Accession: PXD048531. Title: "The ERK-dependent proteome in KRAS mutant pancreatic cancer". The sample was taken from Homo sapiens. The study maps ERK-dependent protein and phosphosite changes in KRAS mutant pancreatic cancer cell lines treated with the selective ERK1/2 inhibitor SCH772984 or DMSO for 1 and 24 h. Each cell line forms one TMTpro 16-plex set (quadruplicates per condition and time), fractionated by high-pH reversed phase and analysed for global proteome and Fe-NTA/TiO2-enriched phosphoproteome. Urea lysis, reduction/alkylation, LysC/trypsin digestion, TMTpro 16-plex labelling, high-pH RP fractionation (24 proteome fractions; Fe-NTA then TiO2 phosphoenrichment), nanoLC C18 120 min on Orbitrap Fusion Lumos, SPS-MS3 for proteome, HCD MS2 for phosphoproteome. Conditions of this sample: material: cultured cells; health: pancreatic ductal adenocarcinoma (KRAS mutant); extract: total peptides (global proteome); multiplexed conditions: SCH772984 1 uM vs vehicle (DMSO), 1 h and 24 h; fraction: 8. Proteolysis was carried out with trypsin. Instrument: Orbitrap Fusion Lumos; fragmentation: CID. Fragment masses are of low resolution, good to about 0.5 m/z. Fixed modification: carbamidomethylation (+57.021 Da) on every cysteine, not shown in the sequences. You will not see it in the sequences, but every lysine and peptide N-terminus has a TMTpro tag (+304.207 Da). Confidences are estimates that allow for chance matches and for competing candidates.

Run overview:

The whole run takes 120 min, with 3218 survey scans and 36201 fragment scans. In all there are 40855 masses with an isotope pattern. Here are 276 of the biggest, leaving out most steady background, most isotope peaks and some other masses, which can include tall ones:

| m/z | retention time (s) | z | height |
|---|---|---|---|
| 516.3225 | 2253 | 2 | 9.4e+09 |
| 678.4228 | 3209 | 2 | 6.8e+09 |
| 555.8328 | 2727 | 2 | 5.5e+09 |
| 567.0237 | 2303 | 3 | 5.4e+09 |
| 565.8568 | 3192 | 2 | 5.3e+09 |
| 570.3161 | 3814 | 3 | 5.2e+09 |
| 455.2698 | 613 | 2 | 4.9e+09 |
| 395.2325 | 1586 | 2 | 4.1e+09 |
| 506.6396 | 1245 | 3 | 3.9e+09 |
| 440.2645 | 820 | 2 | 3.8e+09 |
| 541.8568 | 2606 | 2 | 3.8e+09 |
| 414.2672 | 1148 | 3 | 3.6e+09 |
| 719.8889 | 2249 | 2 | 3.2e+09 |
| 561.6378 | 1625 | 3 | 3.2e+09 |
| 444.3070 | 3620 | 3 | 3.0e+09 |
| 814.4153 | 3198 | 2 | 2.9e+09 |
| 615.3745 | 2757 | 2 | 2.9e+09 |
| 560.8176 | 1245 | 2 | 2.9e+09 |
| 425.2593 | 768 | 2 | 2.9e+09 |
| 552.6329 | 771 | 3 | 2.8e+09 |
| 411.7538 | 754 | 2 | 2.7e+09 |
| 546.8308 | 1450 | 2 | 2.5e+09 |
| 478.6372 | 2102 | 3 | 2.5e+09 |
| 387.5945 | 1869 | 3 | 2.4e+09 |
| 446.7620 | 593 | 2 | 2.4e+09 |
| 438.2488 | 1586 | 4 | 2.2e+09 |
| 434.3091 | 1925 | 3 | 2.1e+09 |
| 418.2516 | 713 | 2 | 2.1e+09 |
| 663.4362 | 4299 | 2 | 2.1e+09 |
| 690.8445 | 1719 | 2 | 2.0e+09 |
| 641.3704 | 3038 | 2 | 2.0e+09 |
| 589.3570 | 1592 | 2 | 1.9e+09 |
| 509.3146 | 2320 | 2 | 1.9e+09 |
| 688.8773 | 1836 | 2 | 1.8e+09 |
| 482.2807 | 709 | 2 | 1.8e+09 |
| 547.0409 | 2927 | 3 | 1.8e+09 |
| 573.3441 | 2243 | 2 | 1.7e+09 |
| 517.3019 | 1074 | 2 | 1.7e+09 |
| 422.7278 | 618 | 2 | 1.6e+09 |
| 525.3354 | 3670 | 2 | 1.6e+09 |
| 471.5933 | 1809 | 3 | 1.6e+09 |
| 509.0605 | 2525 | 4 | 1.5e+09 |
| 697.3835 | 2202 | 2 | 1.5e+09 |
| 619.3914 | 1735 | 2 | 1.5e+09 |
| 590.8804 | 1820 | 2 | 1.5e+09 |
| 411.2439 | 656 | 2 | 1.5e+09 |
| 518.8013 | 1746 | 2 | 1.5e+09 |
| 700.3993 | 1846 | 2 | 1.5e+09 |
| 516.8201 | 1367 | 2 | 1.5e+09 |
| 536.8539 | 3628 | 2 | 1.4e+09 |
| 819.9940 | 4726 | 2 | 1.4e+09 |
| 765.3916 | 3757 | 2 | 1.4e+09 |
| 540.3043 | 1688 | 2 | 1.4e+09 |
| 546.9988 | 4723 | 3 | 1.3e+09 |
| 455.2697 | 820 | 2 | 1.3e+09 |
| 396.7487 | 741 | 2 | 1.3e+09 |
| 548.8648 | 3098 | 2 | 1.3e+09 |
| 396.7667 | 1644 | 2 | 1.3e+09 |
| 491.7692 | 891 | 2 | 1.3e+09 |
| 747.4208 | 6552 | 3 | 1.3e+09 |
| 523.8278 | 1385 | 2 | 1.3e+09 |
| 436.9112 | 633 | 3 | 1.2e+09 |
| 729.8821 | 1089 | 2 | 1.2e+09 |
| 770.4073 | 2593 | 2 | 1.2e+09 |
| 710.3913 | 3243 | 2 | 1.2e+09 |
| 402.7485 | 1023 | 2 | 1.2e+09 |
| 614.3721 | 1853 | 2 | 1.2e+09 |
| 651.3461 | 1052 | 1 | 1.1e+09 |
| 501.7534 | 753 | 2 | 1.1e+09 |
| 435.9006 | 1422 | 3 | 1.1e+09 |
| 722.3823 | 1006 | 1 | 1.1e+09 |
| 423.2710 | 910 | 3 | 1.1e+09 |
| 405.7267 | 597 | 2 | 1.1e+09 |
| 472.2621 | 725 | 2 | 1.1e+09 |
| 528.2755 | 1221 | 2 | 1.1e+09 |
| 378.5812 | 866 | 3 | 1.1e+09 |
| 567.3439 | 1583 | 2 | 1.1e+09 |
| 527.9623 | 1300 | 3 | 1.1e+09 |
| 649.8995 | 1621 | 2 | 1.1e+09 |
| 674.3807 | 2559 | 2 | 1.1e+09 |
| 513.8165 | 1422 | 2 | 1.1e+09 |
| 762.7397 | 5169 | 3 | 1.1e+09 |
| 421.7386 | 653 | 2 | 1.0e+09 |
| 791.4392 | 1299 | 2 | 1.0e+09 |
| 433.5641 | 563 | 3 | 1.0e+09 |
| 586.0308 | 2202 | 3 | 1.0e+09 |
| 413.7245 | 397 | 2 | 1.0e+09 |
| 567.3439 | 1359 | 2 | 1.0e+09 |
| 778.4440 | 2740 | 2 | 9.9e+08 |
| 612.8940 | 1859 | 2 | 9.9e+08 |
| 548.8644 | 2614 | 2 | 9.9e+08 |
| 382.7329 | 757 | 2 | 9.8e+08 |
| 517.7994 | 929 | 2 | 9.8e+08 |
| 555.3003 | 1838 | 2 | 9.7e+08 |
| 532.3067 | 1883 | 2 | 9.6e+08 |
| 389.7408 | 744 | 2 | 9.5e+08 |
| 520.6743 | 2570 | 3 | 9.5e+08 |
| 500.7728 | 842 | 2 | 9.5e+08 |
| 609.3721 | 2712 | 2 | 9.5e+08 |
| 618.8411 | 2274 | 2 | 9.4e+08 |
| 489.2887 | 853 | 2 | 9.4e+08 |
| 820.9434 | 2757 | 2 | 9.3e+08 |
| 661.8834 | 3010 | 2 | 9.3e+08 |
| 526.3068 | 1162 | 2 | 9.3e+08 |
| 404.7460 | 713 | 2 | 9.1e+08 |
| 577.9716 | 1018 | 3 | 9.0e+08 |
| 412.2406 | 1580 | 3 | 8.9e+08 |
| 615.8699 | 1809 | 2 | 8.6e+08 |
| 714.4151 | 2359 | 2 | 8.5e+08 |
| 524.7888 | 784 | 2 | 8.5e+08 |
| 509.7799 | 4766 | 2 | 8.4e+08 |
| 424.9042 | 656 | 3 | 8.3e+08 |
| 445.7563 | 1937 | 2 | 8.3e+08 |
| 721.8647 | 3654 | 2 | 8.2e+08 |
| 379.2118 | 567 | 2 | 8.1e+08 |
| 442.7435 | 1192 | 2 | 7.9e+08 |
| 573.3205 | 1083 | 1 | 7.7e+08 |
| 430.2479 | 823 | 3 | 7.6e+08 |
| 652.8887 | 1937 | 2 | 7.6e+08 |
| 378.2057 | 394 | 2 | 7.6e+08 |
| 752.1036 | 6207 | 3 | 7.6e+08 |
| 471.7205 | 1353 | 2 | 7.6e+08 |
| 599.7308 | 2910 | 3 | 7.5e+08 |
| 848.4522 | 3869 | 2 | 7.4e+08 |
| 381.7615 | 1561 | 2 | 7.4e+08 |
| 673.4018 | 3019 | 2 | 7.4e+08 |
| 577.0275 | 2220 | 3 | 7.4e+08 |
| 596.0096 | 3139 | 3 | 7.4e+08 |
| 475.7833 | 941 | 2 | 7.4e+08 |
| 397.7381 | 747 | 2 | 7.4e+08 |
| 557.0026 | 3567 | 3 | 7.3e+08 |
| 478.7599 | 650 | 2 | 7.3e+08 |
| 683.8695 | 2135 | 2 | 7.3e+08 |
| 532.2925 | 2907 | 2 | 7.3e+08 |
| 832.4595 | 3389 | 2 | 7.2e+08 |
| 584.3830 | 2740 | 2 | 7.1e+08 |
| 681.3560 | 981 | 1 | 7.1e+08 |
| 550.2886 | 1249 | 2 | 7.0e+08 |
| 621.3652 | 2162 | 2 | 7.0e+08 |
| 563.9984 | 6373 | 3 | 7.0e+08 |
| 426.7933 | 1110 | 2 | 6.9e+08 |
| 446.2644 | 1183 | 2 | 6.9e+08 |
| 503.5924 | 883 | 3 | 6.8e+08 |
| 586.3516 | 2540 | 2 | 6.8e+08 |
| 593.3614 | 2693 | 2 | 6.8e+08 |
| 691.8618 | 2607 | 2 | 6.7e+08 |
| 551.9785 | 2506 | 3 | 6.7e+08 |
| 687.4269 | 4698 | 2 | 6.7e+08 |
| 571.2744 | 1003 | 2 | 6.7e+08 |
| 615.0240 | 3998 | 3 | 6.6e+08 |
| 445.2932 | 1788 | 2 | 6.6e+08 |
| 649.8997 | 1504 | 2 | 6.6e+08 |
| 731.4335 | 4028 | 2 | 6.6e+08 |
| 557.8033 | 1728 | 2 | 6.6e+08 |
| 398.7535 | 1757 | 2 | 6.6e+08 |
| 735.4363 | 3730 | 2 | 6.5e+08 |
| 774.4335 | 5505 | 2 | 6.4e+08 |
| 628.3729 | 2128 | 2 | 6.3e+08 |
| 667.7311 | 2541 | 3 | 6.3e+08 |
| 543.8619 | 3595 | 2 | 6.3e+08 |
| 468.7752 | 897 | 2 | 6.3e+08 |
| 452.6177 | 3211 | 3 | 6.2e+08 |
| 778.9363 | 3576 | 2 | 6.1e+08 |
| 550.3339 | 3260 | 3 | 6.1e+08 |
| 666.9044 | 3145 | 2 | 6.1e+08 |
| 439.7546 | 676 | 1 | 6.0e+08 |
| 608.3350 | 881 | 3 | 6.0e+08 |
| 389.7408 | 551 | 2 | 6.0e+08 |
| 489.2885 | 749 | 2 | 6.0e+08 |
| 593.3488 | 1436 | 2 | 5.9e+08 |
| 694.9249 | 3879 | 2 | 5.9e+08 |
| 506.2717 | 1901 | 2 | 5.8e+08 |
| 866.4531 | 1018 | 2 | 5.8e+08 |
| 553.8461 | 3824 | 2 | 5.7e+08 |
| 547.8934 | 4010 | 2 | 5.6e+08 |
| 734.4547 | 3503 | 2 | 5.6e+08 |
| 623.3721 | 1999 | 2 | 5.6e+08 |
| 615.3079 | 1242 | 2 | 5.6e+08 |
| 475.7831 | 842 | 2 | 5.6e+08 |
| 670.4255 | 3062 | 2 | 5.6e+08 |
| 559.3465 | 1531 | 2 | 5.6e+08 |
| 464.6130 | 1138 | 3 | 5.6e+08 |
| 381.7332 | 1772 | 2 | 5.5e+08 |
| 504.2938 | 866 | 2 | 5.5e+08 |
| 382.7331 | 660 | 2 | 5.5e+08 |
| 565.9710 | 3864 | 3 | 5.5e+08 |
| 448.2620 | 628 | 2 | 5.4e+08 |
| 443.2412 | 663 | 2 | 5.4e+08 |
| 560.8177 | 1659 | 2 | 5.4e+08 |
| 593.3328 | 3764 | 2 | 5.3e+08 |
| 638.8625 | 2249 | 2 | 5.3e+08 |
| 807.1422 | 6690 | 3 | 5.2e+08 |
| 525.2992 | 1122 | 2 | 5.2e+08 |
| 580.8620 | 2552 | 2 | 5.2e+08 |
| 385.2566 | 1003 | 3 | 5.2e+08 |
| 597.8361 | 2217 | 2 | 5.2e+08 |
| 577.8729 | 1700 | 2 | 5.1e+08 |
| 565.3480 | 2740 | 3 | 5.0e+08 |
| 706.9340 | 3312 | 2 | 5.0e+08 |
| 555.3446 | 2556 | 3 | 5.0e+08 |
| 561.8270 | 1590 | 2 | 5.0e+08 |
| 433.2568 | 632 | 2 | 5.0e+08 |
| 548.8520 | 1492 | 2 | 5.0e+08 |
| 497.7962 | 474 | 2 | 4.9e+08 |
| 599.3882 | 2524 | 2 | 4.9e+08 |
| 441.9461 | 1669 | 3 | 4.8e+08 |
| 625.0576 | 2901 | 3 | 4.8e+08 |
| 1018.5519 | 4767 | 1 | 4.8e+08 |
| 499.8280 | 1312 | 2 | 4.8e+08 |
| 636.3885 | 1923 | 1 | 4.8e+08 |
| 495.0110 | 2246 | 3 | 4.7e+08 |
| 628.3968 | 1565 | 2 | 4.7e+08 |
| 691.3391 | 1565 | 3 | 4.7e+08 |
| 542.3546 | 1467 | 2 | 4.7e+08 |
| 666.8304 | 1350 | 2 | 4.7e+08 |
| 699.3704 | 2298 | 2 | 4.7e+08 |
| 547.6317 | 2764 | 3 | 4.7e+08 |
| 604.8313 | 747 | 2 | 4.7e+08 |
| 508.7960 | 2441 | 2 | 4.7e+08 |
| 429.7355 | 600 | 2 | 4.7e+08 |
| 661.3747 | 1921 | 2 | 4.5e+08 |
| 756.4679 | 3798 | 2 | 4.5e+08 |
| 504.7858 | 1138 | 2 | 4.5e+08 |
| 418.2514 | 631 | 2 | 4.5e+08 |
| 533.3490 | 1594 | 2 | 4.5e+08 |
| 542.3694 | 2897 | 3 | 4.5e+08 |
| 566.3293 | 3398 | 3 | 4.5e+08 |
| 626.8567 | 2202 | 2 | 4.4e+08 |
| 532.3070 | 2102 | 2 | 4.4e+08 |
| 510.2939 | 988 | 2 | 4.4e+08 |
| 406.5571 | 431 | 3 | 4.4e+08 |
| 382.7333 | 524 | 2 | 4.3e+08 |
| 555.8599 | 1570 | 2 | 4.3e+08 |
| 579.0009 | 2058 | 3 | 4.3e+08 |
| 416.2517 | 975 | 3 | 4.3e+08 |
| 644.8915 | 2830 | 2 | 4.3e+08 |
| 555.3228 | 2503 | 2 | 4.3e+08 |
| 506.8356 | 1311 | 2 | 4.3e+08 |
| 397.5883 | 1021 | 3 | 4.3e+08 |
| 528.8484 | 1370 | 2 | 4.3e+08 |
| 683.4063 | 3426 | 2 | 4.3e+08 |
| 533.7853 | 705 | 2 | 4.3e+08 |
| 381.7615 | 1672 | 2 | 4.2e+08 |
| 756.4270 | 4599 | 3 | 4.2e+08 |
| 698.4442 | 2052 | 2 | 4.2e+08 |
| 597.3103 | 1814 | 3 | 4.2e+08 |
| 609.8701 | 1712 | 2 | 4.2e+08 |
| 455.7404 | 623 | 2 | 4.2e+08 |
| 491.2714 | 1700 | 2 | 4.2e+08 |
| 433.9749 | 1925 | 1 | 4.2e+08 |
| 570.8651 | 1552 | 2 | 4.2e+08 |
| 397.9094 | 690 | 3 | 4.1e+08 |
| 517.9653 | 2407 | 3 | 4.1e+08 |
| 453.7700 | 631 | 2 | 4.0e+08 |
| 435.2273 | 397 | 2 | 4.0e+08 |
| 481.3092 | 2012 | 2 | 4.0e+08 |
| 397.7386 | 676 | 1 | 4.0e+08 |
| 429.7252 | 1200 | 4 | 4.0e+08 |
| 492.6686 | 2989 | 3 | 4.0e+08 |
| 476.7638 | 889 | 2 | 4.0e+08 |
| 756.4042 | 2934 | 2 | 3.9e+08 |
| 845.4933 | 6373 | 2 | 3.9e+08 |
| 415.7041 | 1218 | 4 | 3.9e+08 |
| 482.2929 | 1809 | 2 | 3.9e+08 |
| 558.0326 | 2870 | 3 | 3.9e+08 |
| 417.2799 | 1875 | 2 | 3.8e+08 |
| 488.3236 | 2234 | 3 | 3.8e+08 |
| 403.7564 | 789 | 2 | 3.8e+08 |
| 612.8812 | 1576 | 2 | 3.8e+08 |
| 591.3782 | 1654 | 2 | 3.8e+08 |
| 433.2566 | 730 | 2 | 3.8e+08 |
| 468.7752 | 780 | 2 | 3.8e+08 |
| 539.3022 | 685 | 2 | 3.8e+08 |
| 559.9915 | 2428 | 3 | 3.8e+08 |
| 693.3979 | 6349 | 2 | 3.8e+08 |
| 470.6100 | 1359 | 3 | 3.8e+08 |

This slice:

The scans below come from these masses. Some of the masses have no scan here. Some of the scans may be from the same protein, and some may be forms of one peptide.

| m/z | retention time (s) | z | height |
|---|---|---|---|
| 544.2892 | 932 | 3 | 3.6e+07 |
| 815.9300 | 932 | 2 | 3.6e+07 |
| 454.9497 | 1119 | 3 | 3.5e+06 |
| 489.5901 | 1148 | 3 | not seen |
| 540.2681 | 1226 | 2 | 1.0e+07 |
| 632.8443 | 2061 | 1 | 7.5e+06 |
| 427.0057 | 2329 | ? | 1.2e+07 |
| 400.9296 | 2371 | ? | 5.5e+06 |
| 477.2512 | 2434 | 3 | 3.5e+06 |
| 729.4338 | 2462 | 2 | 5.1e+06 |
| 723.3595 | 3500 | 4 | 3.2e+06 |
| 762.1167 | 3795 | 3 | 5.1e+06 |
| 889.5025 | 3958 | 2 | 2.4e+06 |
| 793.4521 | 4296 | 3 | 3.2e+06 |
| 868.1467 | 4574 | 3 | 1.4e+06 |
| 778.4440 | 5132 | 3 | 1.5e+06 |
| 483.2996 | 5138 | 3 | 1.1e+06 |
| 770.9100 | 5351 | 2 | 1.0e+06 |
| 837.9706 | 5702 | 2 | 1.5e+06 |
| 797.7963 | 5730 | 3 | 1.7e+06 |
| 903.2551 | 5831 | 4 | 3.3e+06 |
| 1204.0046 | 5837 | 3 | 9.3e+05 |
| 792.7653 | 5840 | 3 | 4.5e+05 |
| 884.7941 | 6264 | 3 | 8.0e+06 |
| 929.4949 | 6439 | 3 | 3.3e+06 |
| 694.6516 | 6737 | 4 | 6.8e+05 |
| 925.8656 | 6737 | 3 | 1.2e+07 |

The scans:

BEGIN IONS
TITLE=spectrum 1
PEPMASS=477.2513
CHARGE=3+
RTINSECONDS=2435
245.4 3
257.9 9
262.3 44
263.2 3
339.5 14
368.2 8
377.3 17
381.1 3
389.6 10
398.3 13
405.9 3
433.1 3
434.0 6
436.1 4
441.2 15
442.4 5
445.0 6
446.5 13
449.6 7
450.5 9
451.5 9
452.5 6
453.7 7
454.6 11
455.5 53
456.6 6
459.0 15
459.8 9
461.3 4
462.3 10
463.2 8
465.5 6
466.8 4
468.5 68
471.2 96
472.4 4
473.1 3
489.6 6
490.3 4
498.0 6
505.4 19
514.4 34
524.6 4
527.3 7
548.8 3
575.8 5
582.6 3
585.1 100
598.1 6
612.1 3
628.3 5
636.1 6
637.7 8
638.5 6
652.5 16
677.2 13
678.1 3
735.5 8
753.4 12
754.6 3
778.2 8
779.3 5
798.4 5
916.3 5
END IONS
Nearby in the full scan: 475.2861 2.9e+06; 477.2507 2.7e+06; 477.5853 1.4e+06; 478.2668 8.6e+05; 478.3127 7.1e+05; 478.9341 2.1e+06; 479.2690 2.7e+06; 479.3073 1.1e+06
Leading candidate: SLFTYHDSR (99%)
Ion assignments: 257.9 y(4)++, 262.3 y(2), 339.5 y(5)++, 377.3 y(3), 389.6 y(6)++, 459.0 b(5)++, 471.2 precursor-H2O+++, 505.4 b(2), 514.4 y(4), 585.1 b(7)++, 652.5 b(3), 677.2 y(5), 678.1 y(5) M+1, 735.5 b(4)-H2O, 753.4 b(4), 778.2 y(6), 779.3 y(6) M+1

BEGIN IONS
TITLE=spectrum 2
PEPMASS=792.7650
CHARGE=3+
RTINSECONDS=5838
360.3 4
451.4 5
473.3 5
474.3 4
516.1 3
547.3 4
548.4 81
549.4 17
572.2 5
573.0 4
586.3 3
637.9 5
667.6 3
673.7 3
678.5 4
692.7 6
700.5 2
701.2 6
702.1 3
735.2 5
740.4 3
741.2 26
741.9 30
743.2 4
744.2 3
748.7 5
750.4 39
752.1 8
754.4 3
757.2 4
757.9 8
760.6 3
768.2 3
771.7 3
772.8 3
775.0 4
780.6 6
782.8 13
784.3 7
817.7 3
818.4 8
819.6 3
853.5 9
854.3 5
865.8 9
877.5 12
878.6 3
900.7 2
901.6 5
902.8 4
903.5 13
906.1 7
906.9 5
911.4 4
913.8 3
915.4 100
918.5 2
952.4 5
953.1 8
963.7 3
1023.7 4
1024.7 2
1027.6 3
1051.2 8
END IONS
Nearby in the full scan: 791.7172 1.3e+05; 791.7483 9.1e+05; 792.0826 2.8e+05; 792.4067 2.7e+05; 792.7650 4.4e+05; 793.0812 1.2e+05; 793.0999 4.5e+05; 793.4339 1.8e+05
Leading candidate: VCALYIM(+15.99)AGTVDDVPK (90%)
Ion assignments: 451.4 y(1), 548.4 y(2), 549.4 y(2) M+1, 750.4 b(11)++, 865.8 b(13)++, 877.5 y(5), 878.6 y(5) M+1, 911.4 b(5), 915.4 b(14)++

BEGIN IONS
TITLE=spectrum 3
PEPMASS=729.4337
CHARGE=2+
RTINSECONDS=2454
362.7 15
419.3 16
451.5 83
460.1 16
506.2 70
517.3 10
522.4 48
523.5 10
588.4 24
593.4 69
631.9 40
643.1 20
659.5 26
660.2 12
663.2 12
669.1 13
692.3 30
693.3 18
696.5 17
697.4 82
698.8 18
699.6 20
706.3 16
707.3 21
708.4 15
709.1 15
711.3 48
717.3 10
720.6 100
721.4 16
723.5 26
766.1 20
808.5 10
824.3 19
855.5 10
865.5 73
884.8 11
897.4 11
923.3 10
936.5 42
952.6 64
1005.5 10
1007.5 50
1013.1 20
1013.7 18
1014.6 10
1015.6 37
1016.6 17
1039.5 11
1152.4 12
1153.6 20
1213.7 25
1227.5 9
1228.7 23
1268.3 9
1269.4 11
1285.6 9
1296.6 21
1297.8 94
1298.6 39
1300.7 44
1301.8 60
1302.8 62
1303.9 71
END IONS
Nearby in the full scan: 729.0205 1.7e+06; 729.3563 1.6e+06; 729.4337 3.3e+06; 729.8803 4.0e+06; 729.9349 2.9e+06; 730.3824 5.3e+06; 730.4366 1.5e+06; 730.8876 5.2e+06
Leading candidate: GGSPYVAAK (99%)
Ion assignments: 419.3 b(2), 451.5 y(1), 506.2 b(3), 522.4 y(2), 523.5 y(2) M+1, 593.4 y(3), 692.3 y(4), 693.3 y(4) M+1, 720.6 precursor-H2O++, 855.5 y(5), 865.5 b(6), 936.5 b(7), 952.6 y(6), 1007.5 b(8), 1039.5 y(7)

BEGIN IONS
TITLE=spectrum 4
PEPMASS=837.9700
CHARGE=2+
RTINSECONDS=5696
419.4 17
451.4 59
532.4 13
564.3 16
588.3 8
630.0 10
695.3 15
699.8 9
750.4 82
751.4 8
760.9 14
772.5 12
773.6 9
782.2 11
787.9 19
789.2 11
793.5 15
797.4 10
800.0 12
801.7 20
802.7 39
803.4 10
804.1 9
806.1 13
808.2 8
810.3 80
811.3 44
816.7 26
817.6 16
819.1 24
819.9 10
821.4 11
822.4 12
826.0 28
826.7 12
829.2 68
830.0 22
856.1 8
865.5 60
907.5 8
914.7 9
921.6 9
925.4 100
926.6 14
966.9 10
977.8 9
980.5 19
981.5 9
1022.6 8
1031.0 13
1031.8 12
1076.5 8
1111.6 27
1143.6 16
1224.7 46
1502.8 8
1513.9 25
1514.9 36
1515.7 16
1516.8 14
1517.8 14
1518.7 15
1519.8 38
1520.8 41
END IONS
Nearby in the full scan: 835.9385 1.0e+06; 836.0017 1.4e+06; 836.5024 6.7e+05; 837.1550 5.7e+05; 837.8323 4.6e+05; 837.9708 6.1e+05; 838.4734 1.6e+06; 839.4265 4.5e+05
Leading candidate: NLYDDWLK (99%)
Ion assignments: 451.4 y(1), 532.4 b(2), 564.3 y(2), 695.3 b(3), 750.4 y(3), 751.4 y(3) M+1, 793.5 b(4)-NH3, 810.3 b(4), 811.3 b(4) M+1, 829.2 precursor-H2O++, 865.5 y(4), 907.5 b(5)-H2O, 925.4 b(5), 980.5 y(5), 981.5 y(5) M+1, 1111.6 b(6), 1143.6 y(6), 1224.7 b(7)

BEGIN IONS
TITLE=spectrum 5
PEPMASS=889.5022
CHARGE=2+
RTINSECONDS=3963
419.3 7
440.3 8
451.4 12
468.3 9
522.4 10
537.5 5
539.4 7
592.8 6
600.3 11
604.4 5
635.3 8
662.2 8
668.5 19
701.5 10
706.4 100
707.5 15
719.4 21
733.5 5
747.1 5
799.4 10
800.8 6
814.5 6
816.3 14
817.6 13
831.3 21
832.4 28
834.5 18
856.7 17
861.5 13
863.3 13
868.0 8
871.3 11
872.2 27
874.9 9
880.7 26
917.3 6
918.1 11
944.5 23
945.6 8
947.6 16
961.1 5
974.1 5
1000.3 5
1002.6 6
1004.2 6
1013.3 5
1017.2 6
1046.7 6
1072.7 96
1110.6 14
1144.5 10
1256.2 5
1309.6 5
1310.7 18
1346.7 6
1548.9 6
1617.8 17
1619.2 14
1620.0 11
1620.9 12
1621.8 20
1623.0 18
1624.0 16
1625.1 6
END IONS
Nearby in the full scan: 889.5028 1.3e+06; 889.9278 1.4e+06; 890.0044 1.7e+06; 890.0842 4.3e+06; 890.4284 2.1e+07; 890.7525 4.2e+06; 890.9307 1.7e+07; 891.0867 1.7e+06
Leading candidate: YAEYLQPSAK (99%)
Ion assignments: 440.3 a(1), 451.4 y(1), 468.3 b(1), 522.4 y(2), 539.4 b(2), 706.4 y(4), 707.5 y(4) M+1, 814.5 b(4)-NH3, 831.3 b(4), 834.5 y(5), 880.7 precursor-H2O++, 944.5 b(5), 945.6 b(5) M+1, 947.6 y(6), 1072.7 b(6), 1110.6 y(7), 1309.6 b(9)-H2O, 1310.7 y(9)

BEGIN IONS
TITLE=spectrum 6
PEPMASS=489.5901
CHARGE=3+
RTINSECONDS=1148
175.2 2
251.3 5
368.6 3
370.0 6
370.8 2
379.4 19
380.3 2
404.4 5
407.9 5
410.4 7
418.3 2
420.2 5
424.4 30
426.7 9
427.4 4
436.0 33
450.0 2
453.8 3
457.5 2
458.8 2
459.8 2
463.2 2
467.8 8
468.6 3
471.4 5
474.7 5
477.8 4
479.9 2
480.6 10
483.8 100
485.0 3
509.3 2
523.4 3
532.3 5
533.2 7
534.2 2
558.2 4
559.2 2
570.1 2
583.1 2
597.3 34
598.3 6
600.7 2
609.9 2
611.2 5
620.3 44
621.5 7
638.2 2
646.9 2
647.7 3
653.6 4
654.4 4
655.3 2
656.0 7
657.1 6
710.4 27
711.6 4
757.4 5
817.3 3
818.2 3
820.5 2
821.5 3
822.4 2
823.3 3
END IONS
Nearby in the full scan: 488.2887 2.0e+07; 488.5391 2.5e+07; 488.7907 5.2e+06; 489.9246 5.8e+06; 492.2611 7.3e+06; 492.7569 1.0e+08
Leading candidate: YELHSETQR (99%)
Ion assignments: 175.2 y(1), 379.4 y(6)++, 404.4 y(3), 424.4 b(4)++, 426.7 y(7)-H2O++, 436.0 y(7)++, 467.8 b(5)++, 483.8 precursor-H2O+++, 532.3 b(6)++, 597.3 b(2), 598.3 b(2) M+1, 620.3 y(5), 621.5 y(5) M+1, 710.4 b(3), 711.6 b(3) M+1, 757.4 y(6)

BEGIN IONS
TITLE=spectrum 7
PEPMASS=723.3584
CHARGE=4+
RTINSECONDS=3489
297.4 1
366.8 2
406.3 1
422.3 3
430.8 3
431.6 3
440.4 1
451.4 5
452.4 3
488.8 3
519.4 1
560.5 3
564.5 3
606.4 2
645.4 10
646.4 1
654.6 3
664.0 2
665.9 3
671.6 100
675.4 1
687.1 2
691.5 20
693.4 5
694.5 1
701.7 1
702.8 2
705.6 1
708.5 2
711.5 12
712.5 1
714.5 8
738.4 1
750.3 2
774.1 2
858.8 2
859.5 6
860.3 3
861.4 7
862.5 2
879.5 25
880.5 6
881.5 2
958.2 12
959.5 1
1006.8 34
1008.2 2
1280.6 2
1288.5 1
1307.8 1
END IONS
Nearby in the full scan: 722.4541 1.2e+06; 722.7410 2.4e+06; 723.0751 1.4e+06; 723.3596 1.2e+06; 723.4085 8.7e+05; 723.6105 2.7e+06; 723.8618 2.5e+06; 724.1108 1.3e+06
Leading candidate: TLSSGEPPGTLTSAMTHDEDLDRR (90%)
Ion assignments: 488.8 b(7)++, 606.4 b(3), 671.6 y(18)+++, 693.4 b(4), 694.5 b(4) M+1, 861.4 b(6)-H2O, 862.5 b(6)-H2O M+1, 879.5 b(6), 880.5 b(6) M+1, 958.2 y(17)++, 1006.8 y(18)++

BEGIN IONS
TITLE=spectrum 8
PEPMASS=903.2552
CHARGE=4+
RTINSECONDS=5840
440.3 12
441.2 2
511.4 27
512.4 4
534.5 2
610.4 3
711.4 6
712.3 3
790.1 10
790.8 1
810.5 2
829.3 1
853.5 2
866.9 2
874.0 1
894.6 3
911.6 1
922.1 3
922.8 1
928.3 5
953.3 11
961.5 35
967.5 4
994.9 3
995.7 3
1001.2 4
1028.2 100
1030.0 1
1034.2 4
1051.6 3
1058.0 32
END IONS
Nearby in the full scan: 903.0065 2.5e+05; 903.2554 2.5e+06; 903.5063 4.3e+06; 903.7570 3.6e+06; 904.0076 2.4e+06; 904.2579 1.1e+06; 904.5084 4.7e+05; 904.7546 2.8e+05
Leading candidate: GSEGKPSLTLPASAPGPEEALTTVTVAPAPR (90%)
Ion assignments: 440.3 y(4), 441.2 y(4) M+1, 511.4 y(5), 512.4 y(5) M+1, 534.5 b(5)++, 610.4 y(6), 711.4 y(7), 712.3 y(7) M+1, 790.1 b(10)++, 810.5 y(8), 853.5 y(17)++, 894.6 y(9)-NH3, 953.3 b(14)++, 995.7 y(10)-NH3

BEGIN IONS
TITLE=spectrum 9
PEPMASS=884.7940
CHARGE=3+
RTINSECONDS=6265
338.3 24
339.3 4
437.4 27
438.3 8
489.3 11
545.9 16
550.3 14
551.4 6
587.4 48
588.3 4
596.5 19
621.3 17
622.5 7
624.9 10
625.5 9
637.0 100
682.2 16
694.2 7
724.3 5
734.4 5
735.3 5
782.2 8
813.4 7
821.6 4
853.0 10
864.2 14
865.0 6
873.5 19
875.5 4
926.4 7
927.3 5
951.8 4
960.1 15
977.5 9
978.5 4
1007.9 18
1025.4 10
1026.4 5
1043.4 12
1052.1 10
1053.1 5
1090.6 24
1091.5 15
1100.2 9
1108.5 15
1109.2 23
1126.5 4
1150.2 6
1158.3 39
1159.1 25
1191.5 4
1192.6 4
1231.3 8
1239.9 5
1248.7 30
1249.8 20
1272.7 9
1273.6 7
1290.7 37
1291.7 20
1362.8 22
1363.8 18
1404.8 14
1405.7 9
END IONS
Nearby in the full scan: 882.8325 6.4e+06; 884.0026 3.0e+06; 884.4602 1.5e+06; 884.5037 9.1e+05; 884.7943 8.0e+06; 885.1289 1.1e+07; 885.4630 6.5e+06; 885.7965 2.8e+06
Leading candidate: GEDEELLTVNPESNSLALVYR (99%)
Ion assignments: 338.3 y(2), 437.4 y(3), 438.3 y(3) M+1, 489.3 b(6)++, 545.9 b(7)++, 550.3 y(4), 551.4 y(4) M+1, 596.5 b(8)++, 621.3 y(5), 622.5 y(5) M+1, 624.9 y(11)++, 682.2 y(12)++, 734.4 y(6), 735.3 b(4), 782.2 y(14)++, 821.6 y(7), 977.5 b(6), 978.5 b(6) M+1, 1052.1 b(17)++, 1090.6 b(7), 1091.5 b(7) M+1, 1108.5 b(18)++, 1158.3 b(19)++, 1191.5 b(8), 1192.6 b(8) M+1, 1239.9 b(20)++, 1248.7 y(11), 1249.8 y(11) M+1, 1272.7 b(9)-H2O, 1273.6 b(9)-H2O M+1, 1290.7 b(9), 1291.7 b(9) M+1, 1362.8 y(12), 1363.8 y(12) M+1, 1404.8 b(10), 1405.7 b(10) M+1

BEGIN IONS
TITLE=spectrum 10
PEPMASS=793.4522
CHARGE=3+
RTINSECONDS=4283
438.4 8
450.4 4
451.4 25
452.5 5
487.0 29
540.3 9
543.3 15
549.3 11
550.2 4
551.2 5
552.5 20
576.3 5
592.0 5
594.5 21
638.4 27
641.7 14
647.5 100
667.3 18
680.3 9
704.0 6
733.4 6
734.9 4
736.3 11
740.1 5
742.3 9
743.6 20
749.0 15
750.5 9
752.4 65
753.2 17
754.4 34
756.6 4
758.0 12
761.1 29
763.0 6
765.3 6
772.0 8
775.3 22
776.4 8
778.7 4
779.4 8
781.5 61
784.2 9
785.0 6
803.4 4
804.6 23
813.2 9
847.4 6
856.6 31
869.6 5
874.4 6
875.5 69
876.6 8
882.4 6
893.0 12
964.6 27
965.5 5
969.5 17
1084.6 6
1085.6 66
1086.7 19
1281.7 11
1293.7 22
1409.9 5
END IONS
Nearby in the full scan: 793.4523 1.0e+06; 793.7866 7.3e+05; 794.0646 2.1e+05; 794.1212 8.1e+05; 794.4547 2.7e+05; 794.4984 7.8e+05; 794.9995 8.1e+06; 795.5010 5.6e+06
Leading candidate: TSTPLAPLPVQSQSDTK (99%)
Ion assignments: 451.4 y(1), 452.5 y(1) M+1, 487.0 b(7)++, 543.3 b(8)++, 549.3 y(7)++, 552.5 y(2), 576.3 b(3)-H2O, 592.0 b(9)++, 594.5 b(3), 638.4 y(9)-H2O++, 641.7 b(10)++, 647.5 y(9)++, 667.3 y(3), 704.0 y(10)++, 740.1 b(12)-H2O++, 743.6 y(11)-H2O++, 749.0 b(12)++, 752.4 y(11)++, 754.4 y(4), 804.6 b(5), 813.2 b(13)++, 856.6 b(14)++, 875.5 b(6), 876.6 b(6) M+1, 882.4 y(5), 893.0 y(14)++, 964.6 b(16)++, 969.5 y(6), 1085.6 b(8), 1086.7 b(8) M+1, 1281.7 b(10), 1293.7 y(9), 1409.9 b(11)

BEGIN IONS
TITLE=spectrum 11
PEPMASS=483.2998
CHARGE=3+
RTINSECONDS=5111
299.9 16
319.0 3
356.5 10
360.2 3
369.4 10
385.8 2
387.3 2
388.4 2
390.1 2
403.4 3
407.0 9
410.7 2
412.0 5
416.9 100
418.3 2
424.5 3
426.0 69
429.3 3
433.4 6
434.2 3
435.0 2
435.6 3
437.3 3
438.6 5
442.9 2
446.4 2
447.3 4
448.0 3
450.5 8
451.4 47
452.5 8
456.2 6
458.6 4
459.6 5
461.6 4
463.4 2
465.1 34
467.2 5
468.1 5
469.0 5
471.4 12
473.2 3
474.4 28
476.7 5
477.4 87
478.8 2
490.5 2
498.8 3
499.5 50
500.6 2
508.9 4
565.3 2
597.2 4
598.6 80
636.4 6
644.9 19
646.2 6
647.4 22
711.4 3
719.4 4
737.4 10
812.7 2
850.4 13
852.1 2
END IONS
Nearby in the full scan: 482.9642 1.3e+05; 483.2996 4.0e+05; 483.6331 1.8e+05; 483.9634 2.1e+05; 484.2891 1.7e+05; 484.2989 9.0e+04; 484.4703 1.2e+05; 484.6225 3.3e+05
Leading candidate: M(+15.99)LATLFK (99%)
Ion assignments: 299.9 y(2)++, 356.5 y(3)++, 369.4 b(4)++, 407.0 y(4)++, 416.9 b(5)-H2O++, 426.0 b(5)++, 451.4 y(1), 452.5 y(1) M+1, 477.4 precursor-H2O+++, 565.3 b(2), 598.6 y(2), 636.4 b(3), 711.4 y(3), 737.4 b(4), 850.4 b(5)

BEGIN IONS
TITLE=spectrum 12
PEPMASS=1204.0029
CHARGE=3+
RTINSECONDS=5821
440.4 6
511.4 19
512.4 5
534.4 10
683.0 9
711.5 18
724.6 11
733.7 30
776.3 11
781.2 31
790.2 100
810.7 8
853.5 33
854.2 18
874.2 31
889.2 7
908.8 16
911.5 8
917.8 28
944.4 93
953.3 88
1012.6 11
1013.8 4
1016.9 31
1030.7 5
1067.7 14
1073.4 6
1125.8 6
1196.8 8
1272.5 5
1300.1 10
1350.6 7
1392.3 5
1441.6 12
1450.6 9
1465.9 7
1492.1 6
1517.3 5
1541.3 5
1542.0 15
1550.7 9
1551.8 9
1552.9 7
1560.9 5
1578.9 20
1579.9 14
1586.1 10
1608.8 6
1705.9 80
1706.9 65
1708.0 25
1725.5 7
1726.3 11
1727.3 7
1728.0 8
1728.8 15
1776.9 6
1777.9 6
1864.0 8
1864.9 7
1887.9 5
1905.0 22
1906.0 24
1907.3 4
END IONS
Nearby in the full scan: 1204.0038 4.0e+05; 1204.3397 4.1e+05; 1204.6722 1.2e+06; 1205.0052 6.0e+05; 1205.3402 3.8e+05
Same neutral mass as scan 8, at another charge and at about the same time. Recurring here: that scan's b(5)++, b(10)++, b(14)++, y(4), y(5), y(7), y(8) and y(17)++.
Leading candidate: GSEGKPSLTLPASAPGPEEALTTVTVAPAPR (99%)
Ion assignments: 440.4 y(4), 511.4 y(5), 512.4 y(5) M+1, 534.4 b(5)++, 683.0 b(8)++, 711.5 y(7), 724.6 b(9)-H2O++, 733.7 b(9)++, 776.3 y(15)++, 790.2 b(10)++, 810.7 y(8), 853.5 y(17)++, 874.2 b(12)++, 889.2 y(18)++, 911.5 y(9), 917.8 b(13)++, 953.3 b(14)++, 1012.6 y(10), 1013.8 y(10) M+1, 1016.9 y(21)++, 1067.7 b(5), 1073.4 y(22)++, 1125.8 y(11), 1196.8 y(12), 1272.5 y(26)++, 1300.1 b(21)++, 1350.6 b(22)++, 1441.6 b(24)-H2O++, 1450.6 b(24)++, 1465.9 b(9), 1517.3 y(28)++, 1541.3 b(26)-H2O++, 1550.7 b(26)++, 1560.9 b(10)-H2O, 1578.9 b(10), 1579.9 b(10) M+1, 1586.1 b(27)++, 1608.8 y(16), 1705.9 y(17), 1706.9 y(17) M+1, 1776.9 y(18), 1777.9 y(18) M+1, 1864.0 y(19), 1864.9 y(19) M+1, 1905.0 b(14), 1906.0 b(14) M+1

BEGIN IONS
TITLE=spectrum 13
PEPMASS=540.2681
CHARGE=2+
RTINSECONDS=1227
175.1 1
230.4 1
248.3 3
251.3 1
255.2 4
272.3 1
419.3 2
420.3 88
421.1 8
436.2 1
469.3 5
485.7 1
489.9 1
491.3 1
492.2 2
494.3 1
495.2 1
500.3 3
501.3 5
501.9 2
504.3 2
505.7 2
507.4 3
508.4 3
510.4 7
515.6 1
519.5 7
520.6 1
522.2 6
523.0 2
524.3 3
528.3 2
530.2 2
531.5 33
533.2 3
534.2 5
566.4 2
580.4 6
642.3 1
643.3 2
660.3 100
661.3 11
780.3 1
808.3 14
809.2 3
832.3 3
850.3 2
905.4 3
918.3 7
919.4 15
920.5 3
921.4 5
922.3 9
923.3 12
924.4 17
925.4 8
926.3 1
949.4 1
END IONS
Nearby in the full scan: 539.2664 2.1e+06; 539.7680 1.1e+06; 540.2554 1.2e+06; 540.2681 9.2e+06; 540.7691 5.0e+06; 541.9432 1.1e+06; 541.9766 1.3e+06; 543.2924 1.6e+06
Leading candidate: unidentified

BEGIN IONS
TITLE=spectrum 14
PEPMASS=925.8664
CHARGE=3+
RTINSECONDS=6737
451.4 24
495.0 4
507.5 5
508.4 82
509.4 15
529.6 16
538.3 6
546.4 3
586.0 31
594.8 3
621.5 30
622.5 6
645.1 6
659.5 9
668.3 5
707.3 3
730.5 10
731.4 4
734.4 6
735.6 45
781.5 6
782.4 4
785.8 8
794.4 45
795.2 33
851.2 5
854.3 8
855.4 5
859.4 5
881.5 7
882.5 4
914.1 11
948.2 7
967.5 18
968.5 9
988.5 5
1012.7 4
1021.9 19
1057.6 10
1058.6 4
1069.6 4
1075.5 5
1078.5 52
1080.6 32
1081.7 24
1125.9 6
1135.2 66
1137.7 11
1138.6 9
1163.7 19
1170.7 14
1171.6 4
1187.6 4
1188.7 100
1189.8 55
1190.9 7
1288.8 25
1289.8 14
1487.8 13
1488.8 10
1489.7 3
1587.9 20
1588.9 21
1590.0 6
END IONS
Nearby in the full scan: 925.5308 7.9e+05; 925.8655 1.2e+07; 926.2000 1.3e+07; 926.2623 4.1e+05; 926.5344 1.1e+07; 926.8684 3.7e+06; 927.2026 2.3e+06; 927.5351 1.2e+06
Leading candidate: QLLAEESLPTTPFYFILGK (99%)
Ion assignments: 451.4 y(1), 508.4 y(2), 509.4 y(2) M+1, 546.4 b(2), 621.5 y(3), 622.5 y(3) M+1, 645.1 y(8)++, 659.5 b(3), 730.5 b(4), 731.4 b(4) M+1, 734.4 y(4), 735.6 b(11)-H2O++, 794.4 y(11)++, 851.2 y(12)++, 881.5 y(5), 882.5 y(5) M+1, 948.2 b(14)++, 988.5 b(6), 1012.7 b(15)-H2O++, 1021.9 b(15)++, 1057.6 b(7)-H2O, 1075.5 b(7), 1078.5 b(16)++, 1125.9 b(17)-H2O++, 1170.7 b(8)-H2O, 1171.6 b(8)-H2O M+1, 1188.7 b(8), 1189.8 b(8) M+1, 1288.8 y(8), 1289.8 y(8) M+1, 1487.8 b(11), 1488.8 b(11) M+1, 1587.9 y(11), 1588.9 y(11) M+1

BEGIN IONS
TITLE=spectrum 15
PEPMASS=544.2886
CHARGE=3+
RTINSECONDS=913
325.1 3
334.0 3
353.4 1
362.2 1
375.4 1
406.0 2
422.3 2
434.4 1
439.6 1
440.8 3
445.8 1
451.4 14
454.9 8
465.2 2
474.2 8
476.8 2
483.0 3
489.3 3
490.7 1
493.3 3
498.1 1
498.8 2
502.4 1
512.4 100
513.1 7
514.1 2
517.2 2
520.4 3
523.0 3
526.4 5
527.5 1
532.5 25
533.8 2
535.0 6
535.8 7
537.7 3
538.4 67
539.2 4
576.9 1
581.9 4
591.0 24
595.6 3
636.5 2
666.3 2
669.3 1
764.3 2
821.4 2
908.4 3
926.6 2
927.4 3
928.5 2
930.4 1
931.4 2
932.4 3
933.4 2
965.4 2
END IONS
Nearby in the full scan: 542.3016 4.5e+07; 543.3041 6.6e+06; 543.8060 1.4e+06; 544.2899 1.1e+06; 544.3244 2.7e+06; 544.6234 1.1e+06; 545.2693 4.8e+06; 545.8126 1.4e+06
Leading candidate: DSEQGSGQSK (99%)
Ion assignments: 451.4 y(1), 454.9 b(6)++, 474.2 b(7)-H2O++, 520.4 y(2)-H2O, 538.4 y(2), 581.9 b(9)-H2O++, 591.0 b(9)++, 821.4 b(5), 908.4 b(6)

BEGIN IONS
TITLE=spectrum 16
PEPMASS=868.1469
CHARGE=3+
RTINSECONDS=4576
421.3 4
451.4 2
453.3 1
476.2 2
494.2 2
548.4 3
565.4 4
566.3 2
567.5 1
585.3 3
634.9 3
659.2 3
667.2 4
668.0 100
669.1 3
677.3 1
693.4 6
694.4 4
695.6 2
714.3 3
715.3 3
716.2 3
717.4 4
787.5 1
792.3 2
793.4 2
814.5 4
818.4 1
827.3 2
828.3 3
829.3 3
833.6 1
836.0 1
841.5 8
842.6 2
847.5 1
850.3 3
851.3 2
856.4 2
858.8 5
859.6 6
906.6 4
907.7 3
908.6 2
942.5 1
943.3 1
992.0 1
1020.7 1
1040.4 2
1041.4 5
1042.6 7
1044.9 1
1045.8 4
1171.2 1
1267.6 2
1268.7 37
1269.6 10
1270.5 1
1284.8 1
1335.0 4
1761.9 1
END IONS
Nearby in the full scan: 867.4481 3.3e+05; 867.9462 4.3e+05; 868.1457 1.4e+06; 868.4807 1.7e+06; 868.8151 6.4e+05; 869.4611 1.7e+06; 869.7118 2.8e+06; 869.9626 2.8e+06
Leading candidate: EGPEPPEEVPPPTTPPVPK (90%)
Ion assignments: 421.3 y(5)++, 451.4 y(1), 548.4 y(2), 585.3 b(8)++, 634.9 b(9)++, 668.0 y(10)++, 717.4 b(4), 814.5 b(5), 841.5 y(5), 842.6 y(5) M+1, 1268.7 b(9), 1269.6 b(9) M+1, 1335.0 y(10), 1761.9 b(14)

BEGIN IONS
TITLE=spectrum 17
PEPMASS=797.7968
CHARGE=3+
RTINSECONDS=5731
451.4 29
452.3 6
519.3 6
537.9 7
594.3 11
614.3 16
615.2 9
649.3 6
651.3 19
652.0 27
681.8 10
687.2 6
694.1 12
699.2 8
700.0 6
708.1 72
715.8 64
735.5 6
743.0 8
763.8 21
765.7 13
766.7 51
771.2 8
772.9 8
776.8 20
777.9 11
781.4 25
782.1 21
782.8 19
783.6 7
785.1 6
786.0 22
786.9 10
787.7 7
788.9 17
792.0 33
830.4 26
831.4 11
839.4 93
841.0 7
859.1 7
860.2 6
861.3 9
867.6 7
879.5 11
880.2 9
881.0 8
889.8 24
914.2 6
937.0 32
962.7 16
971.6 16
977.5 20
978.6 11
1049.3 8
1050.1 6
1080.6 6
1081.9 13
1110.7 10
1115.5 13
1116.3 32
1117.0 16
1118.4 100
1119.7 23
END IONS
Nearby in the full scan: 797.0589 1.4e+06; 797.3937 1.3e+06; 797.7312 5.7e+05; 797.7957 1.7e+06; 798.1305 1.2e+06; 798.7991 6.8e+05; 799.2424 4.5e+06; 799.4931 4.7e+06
Leading candidate: KYSSLNLFDTYK (99%)
Ion assignments: 451.4 y(1), 452.3 y(1) M+1, 614.3 y(2), 651.3 b(6)++, 708.1 b(7)++, 781.4 b(8)++, 792.0 precursor-H2O+++, 830.4 y(4), 831.4 y(4) M+1, 839.4 b(9)++, 889.8 b(10)++, 977.5 y(5), 978.6 y(5) M+1

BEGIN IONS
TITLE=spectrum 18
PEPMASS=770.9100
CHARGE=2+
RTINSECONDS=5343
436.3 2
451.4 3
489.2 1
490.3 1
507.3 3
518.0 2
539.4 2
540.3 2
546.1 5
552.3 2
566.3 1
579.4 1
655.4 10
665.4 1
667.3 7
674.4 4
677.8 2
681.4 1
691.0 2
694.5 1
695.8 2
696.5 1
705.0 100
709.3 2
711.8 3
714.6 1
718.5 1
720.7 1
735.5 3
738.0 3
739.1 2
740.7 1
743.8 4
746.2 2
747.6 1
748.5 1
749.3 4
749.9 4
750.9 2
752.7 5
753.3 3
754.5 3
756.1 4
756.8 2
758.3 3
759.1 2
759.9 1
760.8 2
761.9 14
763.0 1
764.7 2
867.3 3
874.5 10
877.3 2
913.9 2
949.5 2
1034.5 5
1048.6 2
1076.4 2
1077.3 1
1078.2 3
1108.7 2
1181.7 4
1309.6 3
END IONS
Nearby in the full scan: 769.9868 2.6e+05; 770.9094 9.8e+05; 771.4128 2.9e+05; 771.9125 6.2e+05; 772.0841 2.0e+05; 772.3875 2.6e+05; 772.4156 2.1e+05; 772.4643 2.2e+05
Leading candidate: QIQSLCFQVN (99%)
Ion assignments: 507.3 y(4), 667.3 y(5), 674.4 b(3), 761.9 precursor-H2O++, 867.3 y(7), 874.5 b(5), 1034.5 b(6), 1181.7 b(7), 1309.6 b(8)

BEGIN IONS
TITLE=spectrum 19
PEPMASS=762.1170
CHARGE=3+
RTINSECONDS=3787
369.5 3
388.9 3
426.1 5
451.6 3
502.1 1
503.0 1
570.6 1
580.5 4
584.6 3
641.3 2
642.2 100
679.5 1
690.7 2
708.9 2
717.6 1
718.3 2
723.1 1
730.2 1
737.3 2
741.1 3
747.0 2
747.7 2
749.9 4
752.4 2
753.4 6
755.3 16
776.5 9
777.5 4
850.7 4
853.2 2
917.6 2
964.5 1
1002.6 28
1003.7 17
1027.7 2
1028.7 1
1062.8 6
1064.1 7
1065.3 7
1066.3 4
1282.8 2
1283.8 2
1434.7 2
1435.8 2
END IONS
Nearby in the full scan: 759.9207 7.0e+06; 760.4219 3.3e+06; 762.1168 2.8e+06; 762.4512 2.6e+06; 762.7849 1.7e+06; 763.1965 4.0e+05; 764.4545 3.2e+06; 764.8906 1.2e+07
Leading candidate: KIPGYDPEPVEK (99%)
Ion assignments: 369.5 b(1)++, 388.9 y(4)++, 426.1 b(2)++, 451.6 y(1), 580.5 y(2), 584.6 b(5)++, 641.3 y(8)++, 642.2 b(6)++, 718.3 y(10)++, 755.3 b(8)++, 776.5 y(4), 777.5 y(4) M+1, 850.7 b(2), 853.2 b(10)++, 917.6 b(11)++, 1002.6 y(6), 1003.7 y(6) M+1, 1282.8 b(6)

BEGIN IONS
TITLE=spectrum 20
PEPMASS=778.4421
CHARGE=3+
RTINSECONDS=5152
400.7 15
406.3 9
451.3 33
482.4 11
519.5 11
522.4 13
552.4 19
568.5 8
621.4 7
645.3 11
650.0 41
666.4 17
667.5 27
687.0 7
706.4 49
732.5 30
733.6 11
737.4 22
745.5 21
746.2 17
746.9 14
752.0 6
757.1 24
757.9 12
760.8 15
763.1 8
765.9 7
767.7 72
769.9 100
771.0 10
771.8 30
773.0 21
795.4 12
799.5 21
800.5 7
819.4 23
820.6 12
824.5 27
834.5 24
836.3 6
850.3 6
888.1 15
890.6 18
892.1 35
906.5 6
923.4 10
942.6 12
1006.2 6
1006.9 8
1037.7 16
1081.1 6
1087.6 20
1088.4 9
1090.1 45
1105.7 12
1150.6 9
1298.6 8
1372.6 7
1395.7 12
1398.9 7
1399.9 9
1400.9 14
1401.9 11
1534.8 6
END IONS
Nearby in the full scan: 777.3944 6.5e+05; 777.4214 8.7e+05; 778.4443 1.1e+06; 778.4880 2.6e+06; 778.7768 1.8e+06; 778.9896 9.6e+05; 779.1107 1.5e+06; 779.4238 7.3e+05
Leading candidate: unknown

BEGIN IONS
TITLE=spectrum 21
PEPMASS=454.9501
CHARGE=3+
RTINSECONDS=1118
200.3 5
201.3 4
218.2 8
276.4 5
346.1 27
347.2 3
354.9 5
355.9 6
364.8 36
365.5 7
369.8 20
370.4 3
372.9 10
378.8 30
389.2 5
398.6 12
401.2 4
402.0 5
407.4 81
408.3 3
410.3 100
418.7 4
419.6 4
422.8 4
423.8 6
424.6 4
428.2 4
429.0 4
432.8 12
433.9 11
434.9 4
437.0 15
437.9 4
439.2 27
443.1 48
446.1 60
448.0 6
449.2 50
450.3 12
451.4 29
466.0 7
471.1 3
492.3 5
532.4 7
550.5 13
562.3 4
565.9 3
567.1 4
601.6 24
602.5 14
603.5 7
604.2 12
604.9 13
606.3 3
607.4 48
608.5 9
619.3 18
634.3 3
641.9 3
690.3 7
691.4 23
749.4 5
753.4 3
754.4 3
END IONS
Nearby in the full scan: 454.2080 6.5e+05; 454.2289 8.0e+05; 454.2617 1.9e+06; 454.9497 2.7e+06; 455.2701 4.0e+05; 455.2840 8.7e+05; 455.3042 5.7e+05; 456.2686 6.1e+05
Leading candidate: VQSHGVK (95%)
Ion assignments: 369.8 b(4)-H2O++, 372.9 y(4)++, 378.8 b(4)++, 407.4 b(5)++, 449.2 precursor-H2O+++, 451.4 y(1), 550.5 y(2), 607.4 y(3), 608.5 y(3) M+1, 619.3 b(3)

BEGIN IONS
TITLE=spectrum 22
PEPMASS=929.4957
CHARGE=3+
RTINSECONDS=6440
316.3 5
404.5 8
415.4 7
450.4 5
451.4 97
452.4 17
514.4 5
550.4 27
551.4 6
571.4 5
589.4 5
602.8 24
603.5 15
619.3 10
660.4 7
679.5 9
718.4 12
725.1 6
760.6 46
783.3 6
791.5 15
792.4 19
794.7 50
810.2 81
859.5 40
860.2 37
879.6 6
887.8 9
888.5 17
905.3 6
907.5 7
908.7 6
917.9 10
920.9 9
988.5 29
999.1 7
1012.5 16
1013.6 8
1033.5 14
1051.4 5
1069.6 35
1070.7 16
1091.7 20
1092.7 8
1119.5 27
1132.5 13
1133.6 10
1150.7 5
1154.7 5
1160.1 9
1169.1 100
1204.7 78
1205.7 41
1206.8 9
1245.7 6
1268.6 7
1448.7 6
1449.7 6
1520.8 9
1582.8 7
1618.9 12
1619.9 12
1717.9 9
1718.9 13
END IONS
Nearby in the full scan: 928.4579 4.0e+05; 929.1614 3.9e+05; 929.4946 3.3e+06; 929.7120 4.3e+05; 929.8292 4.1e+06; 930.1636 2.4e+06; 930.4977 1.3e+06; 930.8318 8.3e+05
Leading candidate: VNAAMN(+0.98)GQLPFAVVGSMDEVK (80%); VNAAMNGQ(+0.98)LPFAVVGSMDEVK (15%)
Ion assignments for the leading candidate: 404.5 b(1), 451.4 y(1), 452.4 y(1) M+1, 550.4 y(2), 551.4 y(2) M+1, 571.4 b(3)-H2O, 589.4 b(3), 660.4 b(4), 679.5 y(3), 725.1 b(11)++, 760.6 b(12)++, 791.5 b(5), 792.4 y(12)++, 794.7 y(4), 810.2 b(13)++, 859.5 b(14)++, 887.8 b(15)++, 907.5 y(5)-H2O, 1012.5 y(6), 1013.6 y(6) M+1, 1069.6 y(7), 1070.7 y(7) M+1, 1091.7 b(8), 1092.7 b(8) M+1, 1119.5 b(19)++, 1150.7 y(8)-H2O, 1204.7 b(9), 1205.7 b(9) M+1, 1448.7 b(11), 1449.7 b(11) M+1, 1582.8 y(12), 1618.9 b(13), 1619.9 b(13) M+1, 1717.9 b(14)

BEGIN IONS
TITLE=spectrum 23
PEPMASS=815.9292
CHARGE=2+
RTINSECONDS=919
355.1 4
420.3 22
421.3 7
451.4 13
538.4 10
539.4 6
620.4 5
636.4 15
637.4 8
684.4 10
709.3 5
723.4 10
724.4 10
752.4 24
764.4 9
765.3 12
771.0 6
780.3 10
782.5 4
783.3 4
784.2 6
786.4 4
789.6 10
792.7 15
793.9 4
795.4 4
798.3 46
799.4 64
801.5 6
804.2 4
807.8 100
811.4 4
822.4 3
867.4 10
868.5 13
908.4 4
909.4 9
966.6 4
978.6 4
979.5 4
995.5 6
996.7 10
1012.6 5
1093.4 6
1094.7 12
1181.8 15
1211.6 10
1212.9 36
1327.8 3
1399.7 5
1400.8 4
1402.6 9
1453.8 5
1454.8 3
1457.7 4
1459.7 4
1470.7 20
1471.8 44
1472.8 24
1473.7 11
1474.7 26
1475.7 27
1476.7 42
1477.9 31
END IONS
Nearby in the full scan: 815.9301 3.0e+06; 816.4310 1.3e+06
The same neutral mass as scan 15, at another charge and at about the same time. Recurring here: that scan's b(6), y(1) and y(2).
Leading candidate: DSEQGSGQSK (99%)
Ion assignments: 420.3 b(1), 421.3 b(1) M+1, 451.4 y(1), 538.4 y(2), 636.4 b(3), 637.4 b(3) M+1, 723.4 y(4), 764.4 b(4), 807.8 precursor-NH3++, 867.4 y(6), 908.4 b(6), 978.6 y(7)-NH3, 995.5 y(7), 1093.4 b(8), 1211.6 y(9)

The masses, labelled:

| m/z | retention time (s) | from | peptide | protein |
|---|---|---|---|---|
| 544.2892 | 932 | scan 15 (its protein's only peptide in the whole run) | DSEQGSGQSK | PRRC2B (rests on one peptide) |
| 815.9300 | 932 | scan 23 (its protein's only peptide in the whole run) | DSEQGSGQSK | PRRC2B (rests on one peptide) |
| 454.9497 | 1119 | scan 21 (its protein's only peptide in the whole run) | VQSHGVK | LRIF1 (rests on one peptide) |
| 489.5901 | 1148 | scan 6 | YELHSETQR | LAMA5 |
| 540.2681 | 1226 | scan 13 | unlabelled | - |
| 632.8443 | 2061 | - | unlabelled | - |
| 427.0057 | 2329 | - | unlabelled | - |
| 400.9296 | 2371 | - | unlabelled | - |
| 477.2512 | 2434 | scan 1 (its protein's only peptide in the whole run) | SLFTYHDSR | SEPTIN10 (rests on one peptide) |
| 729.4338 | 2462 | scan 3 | GGSPYVAAK | DNAJC15 |
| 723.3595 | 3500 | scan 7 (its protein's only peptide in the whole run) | TLSSGEPPGTLTSAMTHDEDLDRR | CCDC93 (rests on one peptide) |
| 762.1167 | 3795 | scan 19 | KIPGYDPEPVEK | NOM1 |
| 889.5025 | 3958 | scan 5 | YAEYLQPSAK | DNAJC15 |
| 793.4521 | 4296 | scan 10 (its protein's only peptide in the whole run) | TSTPLAPLPVQSQSDTK | MICAL3 (rests on one peptide) |
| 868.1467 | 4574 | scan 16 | EGPEPPEEVPPPTTPPVPK | PRRC2A |
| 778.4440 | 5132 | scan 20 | unlabelled | - |
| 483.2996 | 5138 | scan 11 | M(+15.99)LATLFK | COPS4 |
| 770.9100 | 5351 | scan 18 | QIQSLCFQVN | COPS4 |
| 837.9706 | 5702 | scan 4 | NLYDDWLK | PRPF8 |
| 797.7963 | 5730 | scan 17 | KYSSLNLFDTYK | PRRC2A |
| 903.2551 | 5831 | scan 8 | GSEGKPSLTLPASAPGPEEALTTVTVAPAPR | PRRC2A |
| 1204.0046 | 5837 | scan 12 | GSEGKPSLTLPASAPGPEEALTTVTVAPAPR | PRRC2A |
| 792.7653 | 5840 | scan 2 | VCALYIM(+15.99)AGTVDDVPK | MLEC |
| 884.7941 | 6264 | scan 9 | GEDEELLTVNPESNSLALVYR | OGFOD1 |
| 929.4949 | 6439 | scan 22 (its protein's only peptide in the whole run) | VNAAMN(+0.98)GQLPFAVVGSMDEVK (site uncertain) | SEPTIN10 (rests on one peptide) |
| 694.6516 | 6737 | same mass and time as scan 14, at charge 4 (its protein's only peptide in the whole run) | QLLAEESLPTTPFYFILGK | WDR75 (rests on one peptide) |
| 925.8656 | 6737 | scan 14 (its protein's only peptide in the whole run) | QLLAEESLPTTPFYFILGK | WDR75 (rests on one peptide) |

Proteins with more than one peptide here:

- Scans 1 and 22: 2 peptides of Septin-10 (SEPTIN10, Q9P0V9). These scans cover residues 163-171 and 249-269 of its 454 residues.
- Scans 3 and 5: 2 peptides of DnaJ homolog subfamily C member 15 (DNAJC15, Q9Y5T4). These scans cover residues 16-25 and 128-136 of its 150 residues.
- Scans 8, 12, 16 and 17: 3 peptides of Protein PRRC2A (PRRC2A, P48634). These scans cover residues 16-27, 597-615 and 1270-1300 of its 2157 residues.
- Scans 11 and 18: 2 peptides of COP9 signalosome complex subunit 4 (COPS4, Q9BT78). These scans cover residues 245-251 and 373-382 of its 406 residues.